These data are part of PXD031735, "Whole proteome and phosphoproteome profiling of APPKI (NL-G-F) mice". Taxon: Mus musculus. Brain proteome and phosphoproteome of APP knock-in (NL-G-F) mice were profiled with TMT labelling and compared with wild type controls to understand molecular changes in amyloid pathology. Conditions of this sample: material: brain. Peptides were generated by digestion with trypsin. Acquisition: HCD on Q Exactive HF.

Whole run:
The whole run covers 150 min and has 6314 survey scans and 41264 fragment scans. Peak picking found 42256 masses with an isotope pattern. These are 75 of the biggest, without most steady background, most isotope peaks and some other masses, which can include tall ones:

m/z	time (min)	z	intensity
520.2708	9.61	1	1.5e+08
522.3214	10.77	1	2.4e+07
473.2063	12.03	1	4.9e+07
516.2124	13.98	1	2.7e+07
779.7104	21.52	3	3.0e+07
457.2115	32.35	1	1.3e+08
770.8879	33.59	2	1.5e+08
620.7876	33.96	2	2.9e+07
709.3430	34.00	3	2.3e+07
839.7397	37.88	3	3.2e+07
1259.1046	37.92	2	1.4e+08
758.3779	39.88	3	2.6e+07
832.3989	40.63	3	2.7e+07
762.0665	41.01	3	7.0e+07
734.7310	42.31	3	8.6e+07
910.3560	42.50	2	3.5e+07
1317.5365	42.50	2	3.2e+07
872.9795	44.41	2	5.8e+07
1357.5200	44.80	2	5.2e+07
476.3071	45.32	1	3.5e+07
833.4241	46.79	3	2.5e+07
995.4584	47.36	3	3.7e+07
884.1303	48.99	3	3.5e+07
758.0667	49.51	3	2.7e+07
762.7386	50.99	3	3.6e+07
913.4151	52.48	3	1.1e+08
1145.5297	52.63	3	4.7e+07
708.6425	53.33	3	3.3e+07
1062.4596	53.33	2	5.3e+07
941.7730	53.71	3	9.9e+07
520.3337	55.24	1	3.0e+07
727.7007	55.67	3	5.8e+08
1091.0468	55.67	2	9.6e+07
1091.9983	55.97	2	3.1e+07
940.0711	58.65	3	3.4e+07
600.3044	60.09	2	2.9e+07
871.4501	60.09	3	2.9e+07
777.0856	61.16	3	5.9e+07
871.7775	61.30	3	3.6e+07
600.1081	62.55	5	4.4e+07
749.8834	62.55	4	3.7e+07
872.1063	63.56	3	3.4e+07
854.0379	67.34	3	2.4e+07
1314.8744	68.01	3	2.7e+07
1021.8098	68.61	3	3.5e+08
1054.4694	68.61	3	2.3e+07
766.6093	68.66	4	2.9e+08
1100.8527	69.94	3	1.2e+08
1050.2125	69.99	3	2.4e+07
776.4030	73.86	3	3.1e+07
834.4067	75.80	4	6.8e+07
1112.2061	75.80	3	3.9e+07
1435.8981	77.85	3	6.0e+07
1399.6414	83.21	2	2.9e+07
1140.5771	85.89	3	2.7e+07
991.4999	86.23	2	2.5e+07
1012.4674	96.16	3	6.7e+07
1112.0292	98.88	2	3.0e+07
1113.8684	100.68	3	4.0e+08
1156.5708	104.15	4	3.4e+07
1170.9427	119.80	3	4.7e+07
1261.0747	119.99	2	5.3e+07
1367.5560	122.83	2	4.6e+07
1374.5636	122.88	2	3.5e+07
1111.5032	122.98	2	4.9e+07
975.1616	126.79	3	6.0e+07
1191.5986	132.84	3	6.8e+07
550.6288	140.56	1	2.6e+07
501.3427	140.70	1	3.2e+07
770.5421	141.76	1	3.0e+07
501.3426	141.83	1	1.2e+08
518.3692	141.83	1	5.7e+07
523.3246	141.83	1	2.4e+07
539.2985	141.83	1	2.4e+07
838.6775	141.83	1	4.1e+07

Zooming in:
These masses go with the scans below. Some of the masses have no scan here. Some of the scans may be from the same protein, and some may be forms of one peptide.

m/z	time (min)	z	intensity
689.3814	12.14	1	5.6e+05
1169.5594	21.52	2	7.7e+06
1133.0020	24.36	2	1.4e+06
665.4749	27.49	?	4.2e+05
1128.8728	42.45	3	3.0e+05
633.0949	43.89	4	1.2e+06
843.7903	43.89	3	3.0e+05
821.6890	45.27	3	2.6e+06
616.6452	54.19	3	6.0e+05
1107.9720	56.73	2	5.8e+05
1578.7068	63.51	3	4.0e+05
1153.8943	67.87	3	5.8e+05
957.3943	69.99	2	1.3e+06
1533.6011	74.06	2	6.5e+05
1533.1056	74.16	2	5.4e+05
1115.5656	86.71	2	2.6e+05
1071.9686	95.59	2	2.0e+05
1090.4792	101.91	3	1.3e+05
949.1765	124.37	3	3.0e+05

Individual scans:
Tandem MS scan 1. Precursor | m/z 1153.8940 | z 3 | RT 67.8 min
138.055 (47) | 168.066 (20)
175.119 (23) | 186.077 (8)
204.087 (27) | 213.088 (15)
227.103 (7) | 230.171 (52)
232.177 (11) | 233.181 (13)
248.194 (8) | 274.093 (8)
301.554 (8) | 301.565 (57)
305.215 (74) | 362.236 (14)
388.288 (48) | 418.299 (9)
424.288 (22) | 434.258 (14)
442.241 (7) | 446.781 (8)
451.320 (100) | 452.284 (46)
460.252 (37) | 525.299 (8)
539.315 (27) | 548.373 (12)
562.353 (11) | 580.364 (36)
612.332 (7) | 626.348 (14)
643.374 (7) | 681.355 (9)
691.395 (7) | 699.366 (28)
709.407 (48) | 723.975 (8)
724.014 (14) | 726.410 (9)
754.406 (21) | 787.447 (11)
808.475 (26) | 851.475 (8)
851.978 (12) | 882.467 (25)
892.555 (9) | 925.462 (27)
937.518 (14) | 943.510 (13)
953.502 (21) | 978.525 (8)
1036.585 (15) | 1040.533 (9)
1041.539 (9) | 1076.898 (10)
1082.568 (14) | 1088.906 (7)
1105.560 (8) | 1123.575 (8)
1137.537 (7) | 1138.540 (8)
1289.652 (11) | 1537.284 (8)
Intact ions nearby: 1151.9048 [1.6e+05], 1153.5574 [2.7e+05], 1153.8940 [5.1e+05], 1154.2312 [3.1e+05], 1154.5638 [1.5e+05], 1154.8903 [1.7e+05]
Ranking: {"[TMTpro]-FSSQQASTK[TMTpro]QS[Phospho]NASS[Phospho]DVEVEEK[TMTpro] isolated at M+1": "45%", "[TMTpro]-FSSQQASTK[TMTpro]QS[Phospho]NAS[Phospho]SDVEVEEK[TMTpro] isolated at M+1": "40%", "[TMTpro]-FSSQQASTK[TMTpro]QSNAS[Phospho]S[Phospho]DVEVEEK[TMTpro] isolated at M+1": "10%"}
Positional isomers that this scan does not fully resolve.
From: PC4 and SFRS1-interacting protein (Psip1, Q99JF8)
Ions assigned, assuming the first:
305.22  tag ion
424.29  a(1)
451.32  y(1)
452.28  b(1)
539.32  b(2)
562.35  y(2)-H2O
580.36  y(2)
626.35  b(3)
691.40  y(3)-H2O
709.41  y(3)
726.41  a(4)
754.41  b(4)
787.45  b(9)²⁺
808.48  y(4)
851.48  b(10)²⁺
851.98  b(10)²⁺ 13C
882.47  b(5)
937.52  y(5)
953.50  b(6)
978.53  b(13)-H3PO4²⁺
1036.59  y(6)
1040.53  b(7)
1041.54  b(7) 13C
1123.58  b(8)-H2O

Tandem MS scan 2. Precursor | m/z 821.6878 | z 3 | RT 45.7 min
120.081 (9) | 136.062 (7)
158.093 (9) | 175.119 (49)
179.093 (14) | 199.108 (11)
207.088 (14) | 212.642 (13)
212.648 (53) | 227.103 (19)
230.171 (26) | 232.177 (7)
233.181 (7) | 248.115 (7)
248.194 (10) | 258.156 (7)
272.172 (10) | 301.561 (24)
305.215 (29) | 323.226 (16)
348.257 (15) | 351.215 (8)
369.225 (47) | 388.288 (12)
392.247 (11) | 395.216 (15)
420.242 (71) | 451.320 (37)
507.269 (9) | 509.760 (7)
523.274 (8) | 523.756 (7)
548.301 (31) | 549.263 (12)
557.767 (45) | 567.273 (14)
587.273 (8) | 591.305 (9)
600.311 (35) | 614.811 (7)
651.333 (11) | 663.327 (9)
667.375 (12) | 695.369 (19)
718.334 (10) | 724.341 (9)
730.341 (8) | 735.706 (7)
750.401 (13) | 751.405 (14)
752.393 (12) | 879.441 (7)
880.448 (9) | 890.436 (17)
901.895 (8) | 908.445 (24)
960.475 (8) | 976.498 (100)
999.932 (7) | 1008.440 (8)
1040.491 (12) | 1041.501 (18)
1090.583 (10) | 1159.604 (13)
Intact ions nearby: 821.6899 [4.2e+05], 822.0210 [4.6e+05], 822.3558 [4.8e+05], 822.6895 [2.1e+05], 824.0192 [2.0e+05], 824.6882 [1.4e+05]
Ranking: {"[TMTpro]-DQFGS[Phospho]SHS[Phospho]LPEVQQHM[Oxidation]R": "55%", "[TMTpro]-DQFGSS[Phospho]HS[Phospho]LPEVQQHM[Oxidation]R": "40%"}
Positional isomers that this scan does not fully resolve.
From: Protein piccolo (Pclo, Q9QYX7)
Ions assigned, assuming the first:
120.08  immonium F
158.09  y(1)-NH3
175.12  y(1)
258.16  y(2)-CH4SO
305.22  tag ion
392.25  a(1)
395.22  y(3)-CH4SO
420.24  b(1)
523.27  y(4)-CH4SO
548.30  b(2)
587.27  y(4)
651.33  y(5)-CH4SO
667.38  a(3)
695.37  b(3)
750.40  y(6)-CH4SO
752.39  b(4)
879.44  y(7)-CH4SO
908.45  b(6)-H3PO4
976.50  y(8)-CH4SO
1040.49  y(8)

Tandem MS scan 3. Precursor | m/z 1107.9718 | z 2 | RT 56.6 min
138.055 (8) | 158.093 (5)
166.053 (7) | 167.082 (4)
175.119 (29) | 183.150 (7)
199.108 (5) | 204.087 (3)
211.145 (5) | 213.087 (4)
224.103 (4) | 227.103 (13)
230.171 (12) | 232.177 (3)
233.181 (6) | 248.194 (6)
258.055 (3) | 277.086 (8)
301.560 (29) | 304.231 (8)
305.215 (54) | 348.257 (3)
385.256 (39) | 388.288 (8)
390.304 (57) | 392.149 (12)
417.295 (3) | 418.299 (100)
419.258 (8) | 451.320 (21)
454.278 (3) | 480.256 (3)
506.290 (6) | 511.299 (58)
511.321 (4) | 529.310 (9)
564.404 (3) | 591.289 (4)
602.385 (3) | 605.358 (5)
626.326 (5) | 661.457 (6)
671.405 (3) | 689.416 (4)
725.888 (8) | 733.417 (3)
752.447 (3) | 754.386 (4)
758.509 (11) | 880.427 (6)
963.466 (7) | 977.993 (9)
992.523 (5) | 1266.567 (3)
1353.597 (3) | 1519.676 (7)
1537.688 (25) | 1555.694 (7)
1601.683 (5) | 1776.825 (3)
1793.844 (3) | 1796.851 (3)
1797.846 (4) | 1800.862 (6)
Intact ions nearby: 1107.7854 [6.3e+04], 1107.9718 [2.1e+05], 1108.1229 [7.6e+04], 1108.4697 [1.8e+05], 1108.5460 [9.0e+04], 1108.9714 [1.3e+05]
Ranking: {"[TMTpro]-LPSSSSEM[Oxidation]GS[Phospho]QDGS[Phospho]PLR": "80%", "[TMTpro]-LPSSS[Phospho]SEM[Oxidation]GSQDGS[Phospho]PLR": "10%", "[TMTpro]-LPSSSS[Phospho]EM[Oxidation]GSQDGS[Phospho]PLR": "5%"}
Positional isomers that this scan does not fully resolve.
From: Glutathione hydrolase 7 (Ggt7, Q99JP7)
Ions assigned, assuming the first:
158.09  y(1)-NH3
175.12  y(1)
183.15  internal-PL-CO
211.15  internal-PL
277.09  internal-EM[Oxidation]
305.22  tag ion
385.26  y(3)
390.30  a(1)
418.30  b(1)
454.28  y(4)-H3PO4
511.30  y(5)-H3PO4
602.39  b(3)
626.33  y(6)-H3PO4
671.41  b(4)-H2O
689.42  b(4)
754.39  y(7)-H3PO4
992.52  b(7)

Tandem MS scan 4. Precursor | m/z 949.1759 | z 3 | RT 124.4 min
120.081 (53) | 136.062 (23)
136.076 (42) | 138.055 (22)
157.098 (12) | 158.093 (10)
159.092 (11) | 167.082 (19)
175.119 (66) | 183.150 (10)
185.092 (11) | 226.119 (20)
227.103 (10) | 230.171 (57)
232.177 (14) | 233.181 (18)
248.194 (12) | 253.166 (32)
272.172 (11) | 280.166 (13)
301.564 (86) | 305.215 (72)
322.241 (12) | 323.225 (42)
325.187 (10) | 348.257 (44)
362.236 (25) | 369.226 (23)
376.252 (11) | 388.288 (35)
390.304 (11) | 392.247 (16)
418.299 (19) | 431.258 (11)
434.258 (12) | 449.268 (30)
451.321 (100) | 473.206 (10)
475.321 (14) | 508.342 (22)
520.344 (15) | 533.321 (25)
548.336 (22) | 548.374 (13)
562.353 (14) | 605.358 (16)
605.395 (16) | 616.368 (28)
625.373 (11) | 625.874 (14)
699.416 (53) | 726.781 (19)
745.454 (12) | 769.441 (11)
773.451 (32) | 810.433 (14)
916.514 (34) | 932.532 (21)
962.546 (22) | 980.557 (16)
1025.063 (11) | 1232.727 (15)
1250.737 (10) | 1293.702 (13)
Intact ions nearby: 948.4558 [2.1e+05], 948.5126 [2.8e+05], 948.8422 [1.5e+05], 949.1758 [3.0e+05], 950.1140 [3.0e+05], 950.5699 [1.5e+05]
Ranking: {"[TMTpro]-GSVGPAPS[Phospho]LSELDLRPPSPINLSR isolated at M+2": "50%", "[TMTpro]-GSVGPAPSLS[Phospho]ELDLRPPSPINLSR isolated at M+2": "20%", "[TMTpro]-GSVGPAPSLSELDLRPPS[Phospho]PINLSR isolated at M+2": "20%"}
Positional isomers that this scan does not fully resolve.
From: Proline-rich transmembrane protein 3 (Prrt3, Q6PE13)
Ions assigned, assuming the first:
158.09  y(1)-NH3
175.12  y(1)
226.12  internal-GPA
305.22  tag ion
325.19  internal-PIN
362.24  b(1)
431.26  b(2)-H2O
449.27  b(2)
520.34  a(3)
548.34  b(3)
605.36  b(4)
616.37  y(11)-H2O²⁺
625.37  y(11)²⁺
625.87  y(11)²⁺ 13C
699.42  y(6)
745.45  a(6)
773.45  b(6)
962.55  y(9)-H2O
980.56  y(9)

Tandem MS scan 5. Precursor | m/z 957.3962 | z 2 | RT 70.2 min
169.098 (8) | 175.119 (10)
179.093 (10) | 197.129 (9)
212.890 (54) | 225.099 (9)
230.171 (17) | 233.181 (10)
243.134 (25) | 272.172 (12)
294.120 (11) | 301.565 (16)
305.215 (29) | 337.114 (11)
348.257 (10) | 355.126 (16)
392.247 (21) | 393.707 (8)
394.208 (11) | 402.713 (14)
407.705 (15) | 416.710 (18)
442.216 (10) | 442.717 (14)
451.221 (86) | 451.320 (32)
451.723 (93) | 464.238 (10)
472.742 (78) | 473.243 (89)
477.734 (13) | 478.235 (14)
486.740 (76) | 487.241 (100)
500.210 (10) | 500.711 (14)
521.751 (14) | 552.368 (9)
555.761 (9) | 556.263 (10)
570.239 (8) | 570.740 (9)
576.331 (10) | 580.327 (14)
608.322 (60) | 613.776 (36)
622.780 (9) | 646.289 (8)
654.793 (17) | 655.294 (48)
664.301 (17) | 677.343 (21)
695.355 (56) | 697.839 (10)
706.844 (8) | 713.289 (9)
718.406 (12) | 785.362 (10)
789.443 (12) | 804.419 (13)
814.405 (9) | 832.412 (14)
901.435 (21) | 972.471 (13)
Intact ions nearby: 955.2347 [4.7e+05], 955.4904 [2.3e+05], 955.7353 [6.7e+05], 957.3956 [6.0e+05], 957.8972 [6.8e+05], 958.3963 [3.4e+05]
Ranking: {"[TMTpro]-SSESHS[Phospho]ASSDT[Phospho]IEL": "50%", "[TMTpro]-SSESHS[Phospho]ASS[Phospho]DTIEL": "30%", "[TMTpro]-SSESHS[Phospho]AS[Phospho]SDTIEL": "5%"}
Positional isomers that this scan does not fully resolve.
From: Proline-rich transmembrane protein 3 (Prrt3, Q6PE13)
Ions assigned, assuming the first:
243.13  y(2)-H2O
305.22  tag ion
392.25  b(1)
486.74  b(7)-H3PO4²⁺
570.24  b(8)-H2O²⁺
570.74  b(8)-H2O²⁺ 13C
580.33  a(3)
608.32  b(3)
677.34  b(4)-H2O
695.36  b(4)
804.42  a(5)
814.41  b(5)-H2O
832.41  b(5)
901.44  b(6)-H3PO4
972.47  b(7)-H3PO4

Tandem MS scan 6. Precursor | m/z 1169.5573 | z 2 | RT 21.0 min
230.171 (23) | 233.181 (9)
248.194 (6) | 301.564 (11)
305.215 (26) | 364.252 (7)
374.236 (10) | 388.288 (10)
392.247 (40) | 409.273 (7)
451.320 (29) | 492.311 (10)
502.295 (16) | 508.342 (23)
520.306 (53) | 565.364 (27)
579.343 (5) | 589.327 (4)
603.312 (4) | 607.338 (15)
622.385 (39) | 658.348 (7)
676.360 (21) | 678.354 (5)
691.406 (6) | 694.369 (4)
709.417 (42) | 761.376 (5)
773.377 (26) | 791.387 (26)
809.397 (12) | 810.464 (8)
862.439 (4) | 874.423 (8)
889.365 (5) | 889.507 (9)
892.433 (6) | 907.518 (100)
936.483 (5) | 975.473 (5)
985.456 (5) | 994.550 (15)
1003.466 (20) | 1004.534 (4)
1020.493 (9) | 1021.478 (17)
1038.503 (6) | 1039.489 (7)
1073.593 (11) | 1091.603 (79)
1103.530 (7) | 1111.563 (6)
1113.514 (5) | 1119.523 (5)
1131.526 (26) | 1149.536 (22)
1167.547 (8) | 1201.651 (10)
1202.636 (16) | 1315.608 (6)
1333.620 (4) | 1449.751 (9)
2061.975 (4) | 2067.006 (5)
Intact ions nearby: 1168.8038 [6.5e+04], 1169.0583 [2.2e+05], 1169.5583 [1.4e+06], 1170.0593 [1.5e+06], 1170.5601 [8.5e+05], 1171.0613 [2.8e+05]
Ranking: {"[TMTpro]-SQSS[Phospho]DTEQPSPTSGGGK[TMTpro]": "60%", "[TMTpro]-SQSSDT[Phospho]EQPSPTSGGGK[TMTpro]": "35%"}
Positional isomers that this scan does not fully resolve.
From: Eukaryotic translation initiation factor 4B (Eif4b, Q8BGD9)
Ions assigned, assuming the first:
305.22  tag ion
364.25  a(1)
392.25  b(1)
451.32  y(1)
492.31  a(2)
502.30  b(2)-H2O
508.34  y(2)
520.31  b(2)
565.36  y(3)
579.34  a(3)
589.33  b(3)-H2O
607.34  b(3)
622.39  y(4)
676.36  b(4)-H3PO4
691.41  y(5)-H2O
709.42  y(5)
791.39  b(5)-H3PO4
810.46  y(6)
889.37  b(5)
889.51  y(7)-H2O
892.43  b(6)-H3PO4
907.52  y(7)
994.55  y(8)
1021.48  b(7)-H3PO4
1073.59  y(9)-H2O
1091.60  y(9)
1149.54  b(8)-H3PO4
1201.65  y(10)-H2O
1202.64  y(10)-NH3
1333.62  b(10)-H3PO4
1449.75  y(12)

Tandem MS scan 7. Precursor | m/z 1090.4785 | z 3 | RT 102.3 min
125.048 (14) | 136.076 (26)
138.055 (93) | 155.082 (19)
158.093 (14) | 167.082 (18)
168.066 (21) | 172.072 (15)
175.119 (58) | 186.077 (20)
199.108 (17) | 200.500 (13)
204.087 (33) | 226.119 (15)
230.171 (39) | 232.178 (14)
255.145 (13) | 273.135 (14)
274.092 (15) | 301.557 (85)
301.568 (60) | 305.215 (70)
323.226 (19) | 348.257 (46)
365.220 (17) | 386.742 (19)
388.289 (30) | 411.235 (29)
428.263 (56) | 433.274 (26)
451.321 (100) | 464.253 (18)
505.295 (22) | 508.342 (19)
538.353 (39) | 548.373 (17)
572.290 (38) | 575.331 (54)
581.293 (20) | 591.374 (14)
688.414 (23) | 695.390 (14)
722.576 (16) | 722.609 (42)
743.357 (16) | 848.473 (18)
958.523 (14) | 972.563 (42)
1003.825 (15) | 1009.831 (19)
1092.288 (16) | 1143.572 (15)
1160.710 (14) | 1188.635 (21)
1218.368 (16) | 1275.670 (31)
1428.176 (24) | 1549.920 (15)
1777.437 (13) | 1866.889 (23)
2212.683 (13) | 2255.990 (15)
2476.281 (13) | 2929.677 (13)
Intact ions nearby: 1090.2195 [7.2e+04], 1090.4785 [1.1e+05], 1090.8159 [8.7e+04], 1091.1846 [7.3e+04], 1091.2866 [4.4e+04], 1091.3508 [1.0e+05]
Ranking: {"[TMTpro]-QAS[Phospho]RESTDGS[Phospho]M[Oxidation]NSYSSEGNLIFPGVR": "25%", "[TMTpro]-QAS[Phospho]RESTDGSM[Oxidation]NS[Phospho]YSSEGNLIFPGVR": "25%", "[TMTpro]-QAS[Phospho]RESTDGSM[Oxidation]NSY[Phospho]SSEGNLIFPGVR": "20%"}
Positional isomers that this scan does not fully resolve.
From: Regulating synaptic membrane exocytosis protein 2 (Rims2, Q9EQZ7), if the peptide is right
Ions assigned, assuming the first:
136.08  immonium Y
158.09  y(1)-NH3
175.12  y(1)
305.22  tag ion
365.22  b(4)-H3PO4²⁺
411.24  y(4)-NH3
428.26  y(4)
433.27  b(1)
575.33  y(5)
581.29  b(8)-H3PO4²⁺
688.41  y(6)
972.56  y(9)
1188.64  y(11)
1275.67  y(12)

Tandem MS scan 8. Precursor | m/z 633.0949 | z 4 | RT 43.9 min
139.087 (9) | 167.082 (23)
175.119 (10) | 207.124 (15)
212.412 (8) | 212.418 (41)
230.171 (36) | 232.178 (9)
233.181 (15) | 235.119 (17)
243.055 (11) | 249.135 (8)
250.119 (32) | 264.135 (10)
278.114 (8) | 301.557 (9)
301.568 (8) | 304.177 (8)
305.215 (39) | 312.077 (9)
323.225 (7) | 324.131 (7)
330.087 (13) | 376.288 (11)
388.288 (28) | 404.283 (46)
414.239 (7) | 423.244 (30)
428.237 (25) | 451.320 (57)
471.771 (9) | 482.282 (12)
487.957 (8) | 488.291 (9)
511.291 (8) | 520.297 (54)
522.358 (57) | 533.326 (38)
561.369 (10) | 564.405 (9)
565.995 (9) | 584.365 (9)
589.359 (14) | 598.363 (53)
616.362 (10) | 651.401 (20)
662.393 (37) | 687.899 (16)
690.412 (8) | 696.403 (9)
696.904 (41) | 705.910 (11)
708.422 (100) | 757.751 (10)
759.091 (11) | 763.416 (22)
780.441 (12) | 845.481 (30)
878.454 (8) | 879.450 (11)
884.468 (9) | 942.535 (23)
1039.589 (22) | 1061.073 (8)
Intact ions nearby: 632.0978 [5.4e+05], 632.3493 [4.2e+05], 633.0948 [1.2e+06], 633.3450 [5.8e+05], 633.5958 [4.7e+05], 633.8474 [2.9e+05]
Ranking: {"[TMTpro]-VETEK[TMTpro]QS[Phospho]PPHGEAK[TMTpro]": "99%"}
From: Brefeldin A-inhibited guanine nucleotide-exchange protein 1 (Arfgef1, G3X9K3)
Ions assigned:
207.12  internal-PH-CO
235.12  internal-PH
305.22  tag ion
324.13  internal-HGE
376.29  a(1)
404.28  b(1)
414.24  y(5)-H2O²⁺
423.24  y(5)²⁺
451.32  y(1)
471.77  y(6)²⁺
511.29  y(7)-H2O²⁺
520.30  y(7)²⁺
522.36  y(2)
533.33  b(2)
561.37  internal-K[TMTpro]Q
589.36  b(5)-H2O²⁺
598.36  b(5)²⁺
616.36  b(3)-H2O
651.40  y(3)
662.39  b(6)²⁺
690.41  y(4)-H2O
696.90  b(7)-H3PO4²⁺
708.42  y(4)
763.42  b(4)
845.48  y(5)
942.54  y(6)
1039.59  y(7)

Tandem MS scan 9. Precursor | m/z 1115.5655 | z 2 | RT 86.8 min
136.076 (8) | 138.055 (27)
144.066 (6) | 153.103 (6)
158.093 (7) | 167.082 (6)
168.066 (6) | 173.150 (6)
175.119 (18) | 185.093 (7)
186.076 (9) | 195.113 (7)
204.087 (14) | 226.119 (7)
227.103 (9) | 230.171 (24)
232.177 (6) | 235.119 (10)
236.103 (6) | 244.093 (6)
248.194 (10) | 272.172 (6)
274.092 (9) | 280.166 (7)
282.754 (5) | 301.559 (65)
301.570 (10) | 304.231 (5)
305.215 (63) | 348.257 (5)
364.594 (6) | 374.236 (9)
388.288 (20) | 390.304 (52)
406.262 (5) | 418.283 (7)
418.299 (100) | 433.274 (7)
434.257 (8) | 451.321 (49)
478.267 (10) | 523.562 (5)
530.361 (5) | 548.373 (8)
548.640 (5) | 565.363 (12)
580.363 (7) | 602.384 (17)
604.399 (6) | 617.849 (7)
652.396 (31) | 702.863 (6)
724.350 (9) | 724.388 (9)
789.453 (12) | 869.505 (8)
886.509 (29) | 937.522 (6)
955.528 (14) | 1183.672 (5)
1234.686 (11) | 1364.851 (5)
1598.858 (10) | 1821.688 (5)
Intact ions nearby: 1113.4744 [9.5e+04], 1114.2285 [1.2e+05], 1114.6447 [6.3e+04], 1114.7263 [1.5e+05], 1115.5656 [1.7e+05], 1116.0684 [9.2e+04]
Ranking: {"[TMTpro]-LPSPTS[Phospho]PLS[Phospho]PHSNK[TMTpro]": "70%", "[TMTpro]-LPSPT[Phospho]SPLS[Phospho]PHSNK[TMTpro]": "25%"}
Positional isomers that this scan does not fully resolve.
From: Protein piccolo (Pclo, Q9QYX7)
Ions assigned, assuming the first:
305.22  tag ion
390.30  a(1)
418.30  b(1)
451.32  y(1)
565.36  y(2)
602.38  b(3)
652.40  y(3)
789.45  y(4)
869.51  b(6)-H3PO4
886.51  y(5)
955.53  y(6)-H3PO4

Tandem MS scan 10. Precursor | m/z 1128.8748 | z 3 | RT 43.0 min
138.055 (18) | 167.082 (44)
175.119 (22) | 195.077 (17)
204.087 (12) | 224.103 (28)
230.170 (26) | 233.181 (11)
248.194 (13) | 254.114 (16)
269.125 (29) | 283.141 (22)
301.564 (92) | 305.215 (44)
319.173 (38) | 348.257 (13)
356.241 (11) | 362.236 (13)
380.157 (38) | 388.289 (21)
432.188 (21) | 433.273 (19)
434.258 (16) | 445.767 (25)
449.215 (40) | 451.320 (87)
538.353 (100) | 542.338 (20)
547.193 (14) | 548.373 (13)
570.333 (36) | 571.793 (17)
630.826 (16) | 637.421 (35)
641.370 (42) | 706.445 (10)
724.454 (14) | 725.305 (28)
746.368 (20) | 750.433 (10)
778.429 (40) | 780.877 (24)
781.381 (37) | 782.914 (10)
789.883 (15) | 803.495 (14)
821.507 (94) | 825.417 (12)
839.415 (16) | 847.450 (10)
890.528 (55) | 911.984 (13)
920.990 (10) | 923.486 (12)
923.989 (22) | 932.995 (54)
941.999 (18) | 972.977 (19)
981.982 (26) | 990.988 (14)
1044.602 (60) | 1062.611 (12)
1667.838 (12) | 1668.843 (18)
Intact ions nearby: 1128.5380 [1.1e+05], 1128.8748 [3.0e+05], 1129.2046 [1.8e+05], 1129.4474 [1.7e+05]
Ranking: {"[TMTpro]-GAHAHSGPTS[Phospho]AGSSSVPSPGQPGS[Phospho]PSVSK[TMTpro] isolated at M+1": "30%", "[TMTpro]-GAHAHS[Phospho]GPTSAGSSSVPSPGQPGS[Phospho]PSVSK[TMTpro] isolated at M+1": "30%", "[TMTpro]-GAHAHSGPT[Phospho]SAGSSSVPSPGQPGS[Phospho]PSVSK[TMTpro] isolated at M+1": "20%", "[TMTpro]-GAHAHSGPTSAGSS[Phospho]SVPSPGQPGS[Phospho]PSVSK[TMTpro] isolated at M+1": "5%"}
Positional isomers that this scan does not fully resolve.
From: Protein piccolo (Pclo, Q9QYX7)
Ions assigned, assuming the first:
283.14  internal-PGQ
305.22  tag ion
362.24  b(1)
433.27  b(2)
445.77  y(6)-H3PO4²⁺
451.32  y(1)
538.35  y(2)
542.34  a(3)
570.33  b(3)
571.79  y(8)²⁺
630.83  b(11)-H3PO4²⁺
637.42  y(3)
641.37  b(4)
706.45  y(4)-H2O
724.45  y(4)
746.37  b(14)-H3PO4²⁺
750.43  a(5)
778.43  b(5)
789.88  b(15)-H3PO4²⁺
803.50  y(5)-H2O
821.51  y(5)
839.42  b(16)-H3PO4²⁺
847.45  b(6)-H2O
890.53  y(6)-H3PO4
1044.60  y(8)-H3PO4

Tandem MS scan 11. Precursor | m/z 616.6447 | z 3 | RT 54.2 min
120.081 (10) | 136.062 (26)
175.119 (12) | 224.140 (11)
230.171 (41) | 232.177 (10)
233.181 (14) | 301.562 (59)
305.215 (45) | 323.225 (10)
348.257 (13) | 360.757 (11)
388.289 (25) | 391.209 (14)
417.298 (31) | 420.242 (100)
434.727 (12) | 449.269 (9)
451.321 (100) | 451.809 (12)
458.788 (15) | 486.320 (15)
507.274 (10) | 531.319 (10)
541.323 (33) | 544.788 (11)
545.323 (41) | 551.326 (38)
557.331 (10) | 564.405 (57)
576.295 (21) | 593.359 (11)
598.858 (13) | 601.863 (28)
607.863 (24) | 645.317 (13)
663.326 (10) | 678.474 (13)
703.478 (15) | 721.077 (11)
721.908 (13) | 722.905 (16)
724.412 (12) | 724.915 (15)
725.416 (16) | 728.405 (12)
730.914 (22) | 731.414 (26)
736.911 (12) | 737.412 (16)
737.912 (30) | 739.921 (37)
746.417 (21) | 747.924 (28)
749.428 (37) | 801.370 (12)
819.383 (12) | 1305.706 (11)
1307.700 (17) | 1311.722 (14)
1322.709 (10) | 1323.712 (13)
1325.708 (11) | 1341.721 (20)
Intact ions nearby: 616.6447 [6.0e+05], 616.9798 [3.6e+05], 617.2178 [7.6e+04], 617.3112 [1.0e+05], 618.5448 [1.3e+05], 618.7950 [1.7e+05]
Ranking: {"[TMTpro]-DSS[Phospho]SSS[Phospho]LRLK[TMTpro]": "45%", "[TMTpro]-DSSSS[Phospho]S[Phospho]LRLK[TMTpro]": "30%", "[TMTpro]-DSSS[Phospho]SS[Phospho]LRLK[TMTpro]": "20%"}
Positional isomers that this scan does not fully resolve.
From: Protein piccolo (Pclo, Q9QYX7)
Ions assigned, assuming the first:
305.22  tag ion
360.76  y(3)²⁺
417.30  y(4)²⁺
420.24  b(1)
451.32  y(1)
451.81  y(5)-H3PO4²⁺
507.27  b(2)
564.41  y(2)
576.30  b(3)-H3PO4
663.33  b(4)-H3PO4
703.48  y(3)-NH3

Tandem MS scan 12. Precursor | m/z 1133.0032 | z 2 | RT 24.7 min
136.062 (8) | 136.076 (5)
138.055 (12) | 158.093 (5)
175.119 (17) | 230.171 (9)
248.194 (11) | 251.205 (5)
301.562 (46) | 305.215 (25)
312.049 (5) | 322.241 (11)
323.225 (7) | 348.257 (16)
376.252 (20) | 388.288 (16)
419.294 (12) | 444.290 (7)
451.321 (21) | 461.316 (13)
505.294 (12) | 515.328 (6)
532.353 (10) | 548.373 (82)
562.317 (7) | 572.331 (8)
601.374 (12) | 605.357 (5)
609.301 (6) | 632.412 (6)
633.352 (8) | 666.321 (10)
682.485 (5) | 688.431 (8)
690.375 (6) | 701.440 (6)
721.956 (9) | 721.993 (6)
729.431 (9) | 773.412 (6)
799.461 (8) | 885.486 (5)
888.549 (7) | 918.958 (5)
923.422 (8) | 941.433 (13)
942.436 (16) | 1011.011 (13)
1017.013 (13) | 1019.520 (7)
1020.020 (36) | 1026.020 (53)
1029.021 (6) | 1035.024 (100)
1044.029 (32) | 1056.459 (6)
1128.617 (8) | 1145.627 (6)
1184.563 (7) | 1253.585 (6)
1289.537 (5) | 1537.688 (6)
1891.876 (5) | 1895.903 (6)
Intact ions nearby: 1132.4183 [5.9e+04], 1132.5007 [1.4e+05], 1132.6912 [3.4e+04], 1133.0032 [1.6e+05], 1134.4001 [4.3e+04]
Ranking: {"[TMTpro]-RAS[Phospho]QSSLESST[Phospho]GPSYSR isolated at M+1": "20%", "[TMTpro]-RAS[Phospho]QSSLESS[Phospho]TGPSYSR isolated at M+1": "15%", "[TMTpro]-RAS[Phospho]QSS[Phospho]LESSTGPSYSR isolated at M+1": "15%", "[TMTpro]-RAS[Phospho]QSSLES[Phospho]STGPSYSR isolated at M+1": "15%"}
Positional isomers that this scan does not fully resolve.
From: Regulating synaptic membrane exocytosis protein 2 (Rims2, Q9EQZ7), if the peptide is right
Ions assigned, assuming the first:
136.08  immonium Y
158.09  y(1)-NH3
175.12  y(1)
305.22  tag ion
461.32  b(1)
515.33  b(2)-NH3
532.35  b(2)
601.37  b(3)-H3PO4
609.30  y(5)
666.32  y(6)
729.43  b(4)-H3PO4
923.42  y(9)-H3PO4
1145.63  b(8)-H3PO4

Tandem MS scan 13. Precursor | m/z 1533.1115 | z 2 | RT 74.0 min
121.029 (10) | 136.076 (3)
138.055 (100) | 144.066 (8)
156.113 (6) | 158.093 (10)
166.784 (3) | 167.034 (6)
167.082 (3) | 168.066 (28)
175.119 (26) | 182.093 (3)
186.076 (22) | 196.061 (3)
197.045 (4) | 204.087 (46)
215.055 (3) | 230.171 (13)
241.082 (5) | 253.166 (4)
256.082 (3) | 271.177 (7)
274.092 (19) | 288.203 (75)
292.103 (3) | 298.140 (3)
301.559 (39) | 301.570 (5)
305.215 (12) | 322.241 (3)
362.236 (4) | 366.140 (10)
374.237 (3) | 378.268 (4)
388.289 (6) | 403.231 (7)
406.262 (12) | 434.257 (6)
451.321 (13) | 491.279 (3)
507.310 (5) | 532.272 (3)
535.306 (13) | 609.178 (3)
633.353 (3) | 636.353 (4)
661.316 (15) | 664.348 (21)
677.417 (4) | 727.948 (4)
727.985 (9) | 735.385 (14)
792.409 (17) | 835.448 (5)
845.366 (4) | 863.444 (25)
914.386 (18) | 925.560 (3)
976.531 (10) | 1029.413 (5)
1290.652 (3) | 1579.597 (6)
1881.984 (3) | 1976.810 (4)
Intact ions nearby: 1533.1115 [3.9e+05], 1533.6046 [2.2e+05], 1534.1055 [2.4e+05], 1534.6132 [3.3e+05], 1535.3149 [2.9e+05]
Ranking: {"[TMTpro]-TEEAGALAQDEYEEDS[Phospho]S[Phospho]DEEDIR": "50%", "[TMTpro]-TEEAGALAQDEY[Phospho]EEDSS[Phospho]DEEDIR": "40%", "[TMTpro]-TEEAGALAQDEY[Phospho]EEDS[Phospho]SDEEDIR": "10%"}
Positional isomers that this scan does not fully resolve.
From: Ribosome biogenesis protein BOP1 (Bop1, P97452)
Ions assigned, assuming the first:
136.08  immonium Y
158.09  y(1)-NH3
175.12  y(1)
271.18  y(2)-NH3
288.20  y(2)
305.22  tag ion
378.27  a(1)
403.23  y(3)
406.26  b(1)
507.31  a(2)
532.27  y(4)
535.31  b(2)
636.35  a(3)
661.32  y(5)
664.35  b(3)
735.39  b(4)
792.41  b(5)
835.45  a(6)
845.37  y(7)-H3PO4
863.44  b(6)
976.53  b(7)
1290.65  b(10)

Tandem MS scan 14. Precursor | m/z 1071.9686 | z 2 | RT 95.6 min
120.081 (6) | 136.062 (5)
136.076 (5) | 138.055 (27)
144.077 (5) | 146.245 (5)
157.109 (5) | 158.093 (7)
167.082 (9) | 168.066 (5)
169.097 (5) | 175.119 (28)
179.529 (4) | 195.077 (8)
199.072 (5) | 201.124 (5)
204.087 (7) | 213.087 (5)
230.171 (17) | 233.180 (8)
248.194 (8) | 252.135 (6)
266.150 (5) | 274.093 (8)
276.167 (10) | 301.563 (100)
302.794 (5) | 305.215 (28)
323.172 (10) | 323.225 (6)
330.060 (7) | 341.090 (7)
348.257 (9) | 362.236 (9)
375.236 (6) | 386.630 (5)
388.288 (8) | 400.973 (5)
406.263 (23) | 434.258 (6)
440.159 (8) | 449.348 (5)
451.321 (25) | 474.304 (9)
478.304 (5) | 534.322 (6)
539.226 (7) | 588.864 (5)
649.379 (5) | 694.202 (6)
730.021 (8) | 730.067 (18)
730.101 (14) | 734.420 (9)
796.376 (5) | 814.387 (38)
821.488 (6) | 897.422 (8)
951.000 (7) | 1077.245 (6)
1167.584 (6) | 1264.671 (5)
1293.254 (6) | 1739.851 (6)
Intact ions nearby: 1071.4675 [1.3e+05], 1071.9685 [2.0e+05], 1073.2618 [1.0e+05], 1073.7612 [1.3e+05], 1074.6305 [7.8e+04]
Ranking: {"[TMTpro]-TAGTSFM[Oxidation]MT[Phospho]PY[Phospho]VVTR isolated at M+1": "45%", "[TMTpro]-TAGT[Phospho]SFM[Oxidation]MTPY[Phospho]VVTR isolated at M+1": "10%", "[TMTpro]-TAGTS[Phospho]FM[Oxidation]MTPY[Phospho]VVTR isolated at M+1": "5%"}
Positional isomers that this scan does not fully resolve.
From: Mitogen-activated protein kinase 8 (Mapk8, Q91Y86) (or a close relative), if the peptide is right
Ions assigned, assuming the first:
120.08  immonium F
136.08  immonium Y
157.11  y(1)-H2O
158.09  y(1)-NH3
175.12  y(1)
276.17  y(2)
305.22  tag ion
375.24  y(3)
406.26  b(1)
440.16  internal-PY[Phospho]V
474.30  y(4)
534.32  b(3)
539.23  internal-PY[Phospho]VV
796.38  y(6)-H2O
814.39  y(6)
897.42  y(7)-H3PO4

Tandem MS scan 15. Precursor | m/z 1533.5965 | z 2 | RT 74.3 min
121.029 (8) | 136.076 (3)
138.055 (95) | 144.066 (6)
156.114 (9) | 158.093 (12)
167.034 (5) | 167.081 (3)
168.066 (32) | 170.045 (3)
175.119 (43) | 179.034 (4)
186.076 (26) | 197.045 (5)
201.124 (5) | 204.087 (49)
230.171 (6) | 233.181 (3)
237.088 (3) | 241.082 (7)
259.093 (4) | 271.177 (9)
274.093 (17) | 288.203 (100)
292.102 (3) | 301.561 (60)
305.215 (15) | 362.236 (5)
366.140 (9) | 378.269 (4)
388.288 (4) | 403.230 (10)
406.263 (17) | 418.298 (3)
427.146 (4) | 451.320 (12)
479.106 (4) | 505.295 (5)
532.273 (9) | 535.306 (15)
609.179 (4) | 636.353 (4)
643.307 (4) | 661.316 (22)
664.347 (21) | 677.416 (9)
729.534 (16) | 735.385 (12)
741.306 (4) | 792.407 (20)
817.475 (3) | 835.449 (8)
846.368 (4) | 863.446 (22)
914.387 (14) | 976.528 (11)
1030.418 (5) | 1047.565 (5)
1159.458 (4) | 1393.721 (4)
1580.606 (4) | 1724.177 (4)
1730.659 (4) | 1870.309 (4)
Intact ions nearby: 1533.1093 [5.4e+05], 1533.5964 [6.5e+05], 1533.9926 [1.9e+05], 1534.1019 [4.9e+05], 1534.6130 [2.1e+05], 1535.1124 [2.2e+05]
Ranking: {"[TMTpro]-TEEAGALAQ[Deamidated]DEY[Phospho]EEDS[Phospho]SDEEDIR": "40%", "[TMTpro]-TEEAGALAQDEY[Phospho]EEDS[Phospho]SDEEDIR isolated at M+1": "20%", "[TMTpro]-TEEAGALAQDEYEEDS[Phospho]S[Phospho]DEEDIR isolated at M+1": "15%", "[TMTpro]-TEEAGALAQDEY[Phospho]EEDSS[Phospho]DEEDIR isolated at M+1": "10%"}
From: Ribosome biogenesis protein BOP1 (Bop1, P97452)
Ions assigned, assuming the first:
136.08  immonium Y
158.09  y(1)-NH3
175.12  y(1)
241.08  internal-EE-H2O
259.09  internal-EE
271.18  y(2)-NH3
288.20  y(2)
305.22  tag ion
378.27  a(1)
403.23  y(3)
406.26  b(1)
532.27  y(4)
535.31  b(2)
636.35  a(3)
643.31  y(5)-H2O
661.32  y(5)
664.35  b(3)
735.39  b(4)
792.41  b(5)
835.45  a(6)
863.45  b(6)
976.53  b(7)
1047.57  b(8)

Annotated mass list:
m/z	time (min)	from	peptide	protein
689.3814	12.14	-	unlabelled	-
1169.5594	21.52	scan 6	[TMTpro]-SQSS[Phospho]DTEQPSPTSGGGK[TMTpro] (site uncertain)	Eif4b
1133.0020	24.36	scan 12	[TMTpro]-RAS[Phospho]QSSLESST[Phospho]GPSYSR isolated at M+1 (only a guess)	Rims2, if the peptide is right
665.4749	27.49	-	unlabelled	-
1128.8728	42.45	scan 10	[TMTpro]-GAHAHSGPTS[Phospho]AGSSSVPSPGQPGS[Phospho]PSVSK[TMTpro] isolated at M+1 (site uncertain)	Pclo
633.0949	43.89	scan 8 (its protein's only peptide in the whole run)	[TMTpro]-VETEK[TMTpro]QS[Phospho]PPHGEAK[TMTpro]	Arfgef1 (rests on one peptide)
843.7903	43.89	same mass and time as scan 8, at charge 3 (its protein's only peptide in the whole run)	[TMTpro]-VETEK[TMTpro]QS[Phospho]PPHGEAK[TMTpro]	Arfgef1 (rests on one peptide)
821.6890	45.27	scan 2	[TMTpro]-DQFGS[Phospho]SHS[Phospho]LPEVQQHM[Oxidation]R (site uncertain)	Pclo
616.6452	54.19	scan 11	[TMTpro]-DSS[Phospho]SSS[Phospho]LRLK[TMTpro] (site uncertain)	Pclo
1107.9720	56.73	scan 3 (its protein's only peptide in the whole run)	[TMTpro]-LPSSSSEM[Oxidation]GS[Phospho]QDGS[Phospho]PLR (site uncertain)	Ggt7 (rests on one peptide)
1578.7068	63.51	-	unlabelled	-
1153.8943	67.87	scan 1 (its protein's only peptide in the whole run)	[TMTpro]-FSSQQASTK[TMTpro]QS[Phospho]NASS[Phospho]DVEVEEK[TMTpro] isolated at M+1 (site uncertain)	Psip1 (rests on one peptide)
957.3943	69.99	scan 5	[TMTpro]-SSESHS[Phospho]ASSDT[Phospho]IEL (site uncertain)	Prrt3
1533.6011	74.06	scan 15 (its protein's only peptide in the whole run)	[TMTpro]-TEEAGALAQ[Deamidated]DEY[Phospho]EEDS[Phospho]SDEEDIR (modification uncertain)	Bop1 (rests on one peptide)
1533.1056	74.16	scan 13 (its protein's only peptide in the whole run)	[TMTpro]-TEEAGALAQDEYEEDS[Phospho]S[Phospho]DEEDIR (site uncertain)	Bop1 (rests on one peptide)
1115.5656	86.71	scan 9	[TMTpro]-LPSPTS[Phospho]PLS[Phospho]PHSNK[TMTpro] (site uncertain)	Pclo
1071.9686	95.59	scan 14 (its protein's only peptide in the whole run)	[TMTpro]-TAGTSFM[Oxidation]MT[Phospho]PY[Phospho]VVTR isolated at M+1 (only a guess)	Mapk8 (or a close relative), if the peptide is right (rests on one peptide)
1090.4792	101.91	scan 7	[TMTpro]-QAS[Phospho]RESTDGS[Phospho]M[Oxidation]NSYSSEGNLIFPGVR (only a guess)	Rims2, if the peptide is right
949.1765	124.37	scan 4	[TMTpro]-GSVGPAPS[Phospho]LSELDLRPPSPINLSR isolated at M+2 (site uncertain)	Prrt3

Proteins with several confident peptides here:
- Scans 2, 9, 10 and 11: 4 peptides of Protein piccolo (Pclo, Q9QYX7). These scans cover residues 2487-2500, 4236-4245, 4318-4334 and 4575-4603 of its 5068 residues.
- Scans 4 and 5: 2 peptides of Proline-rich transmembrane protein 3 (Prrt3, Q6PE13). These scans cover residues 782-805 and 958-971 of its 971 residues.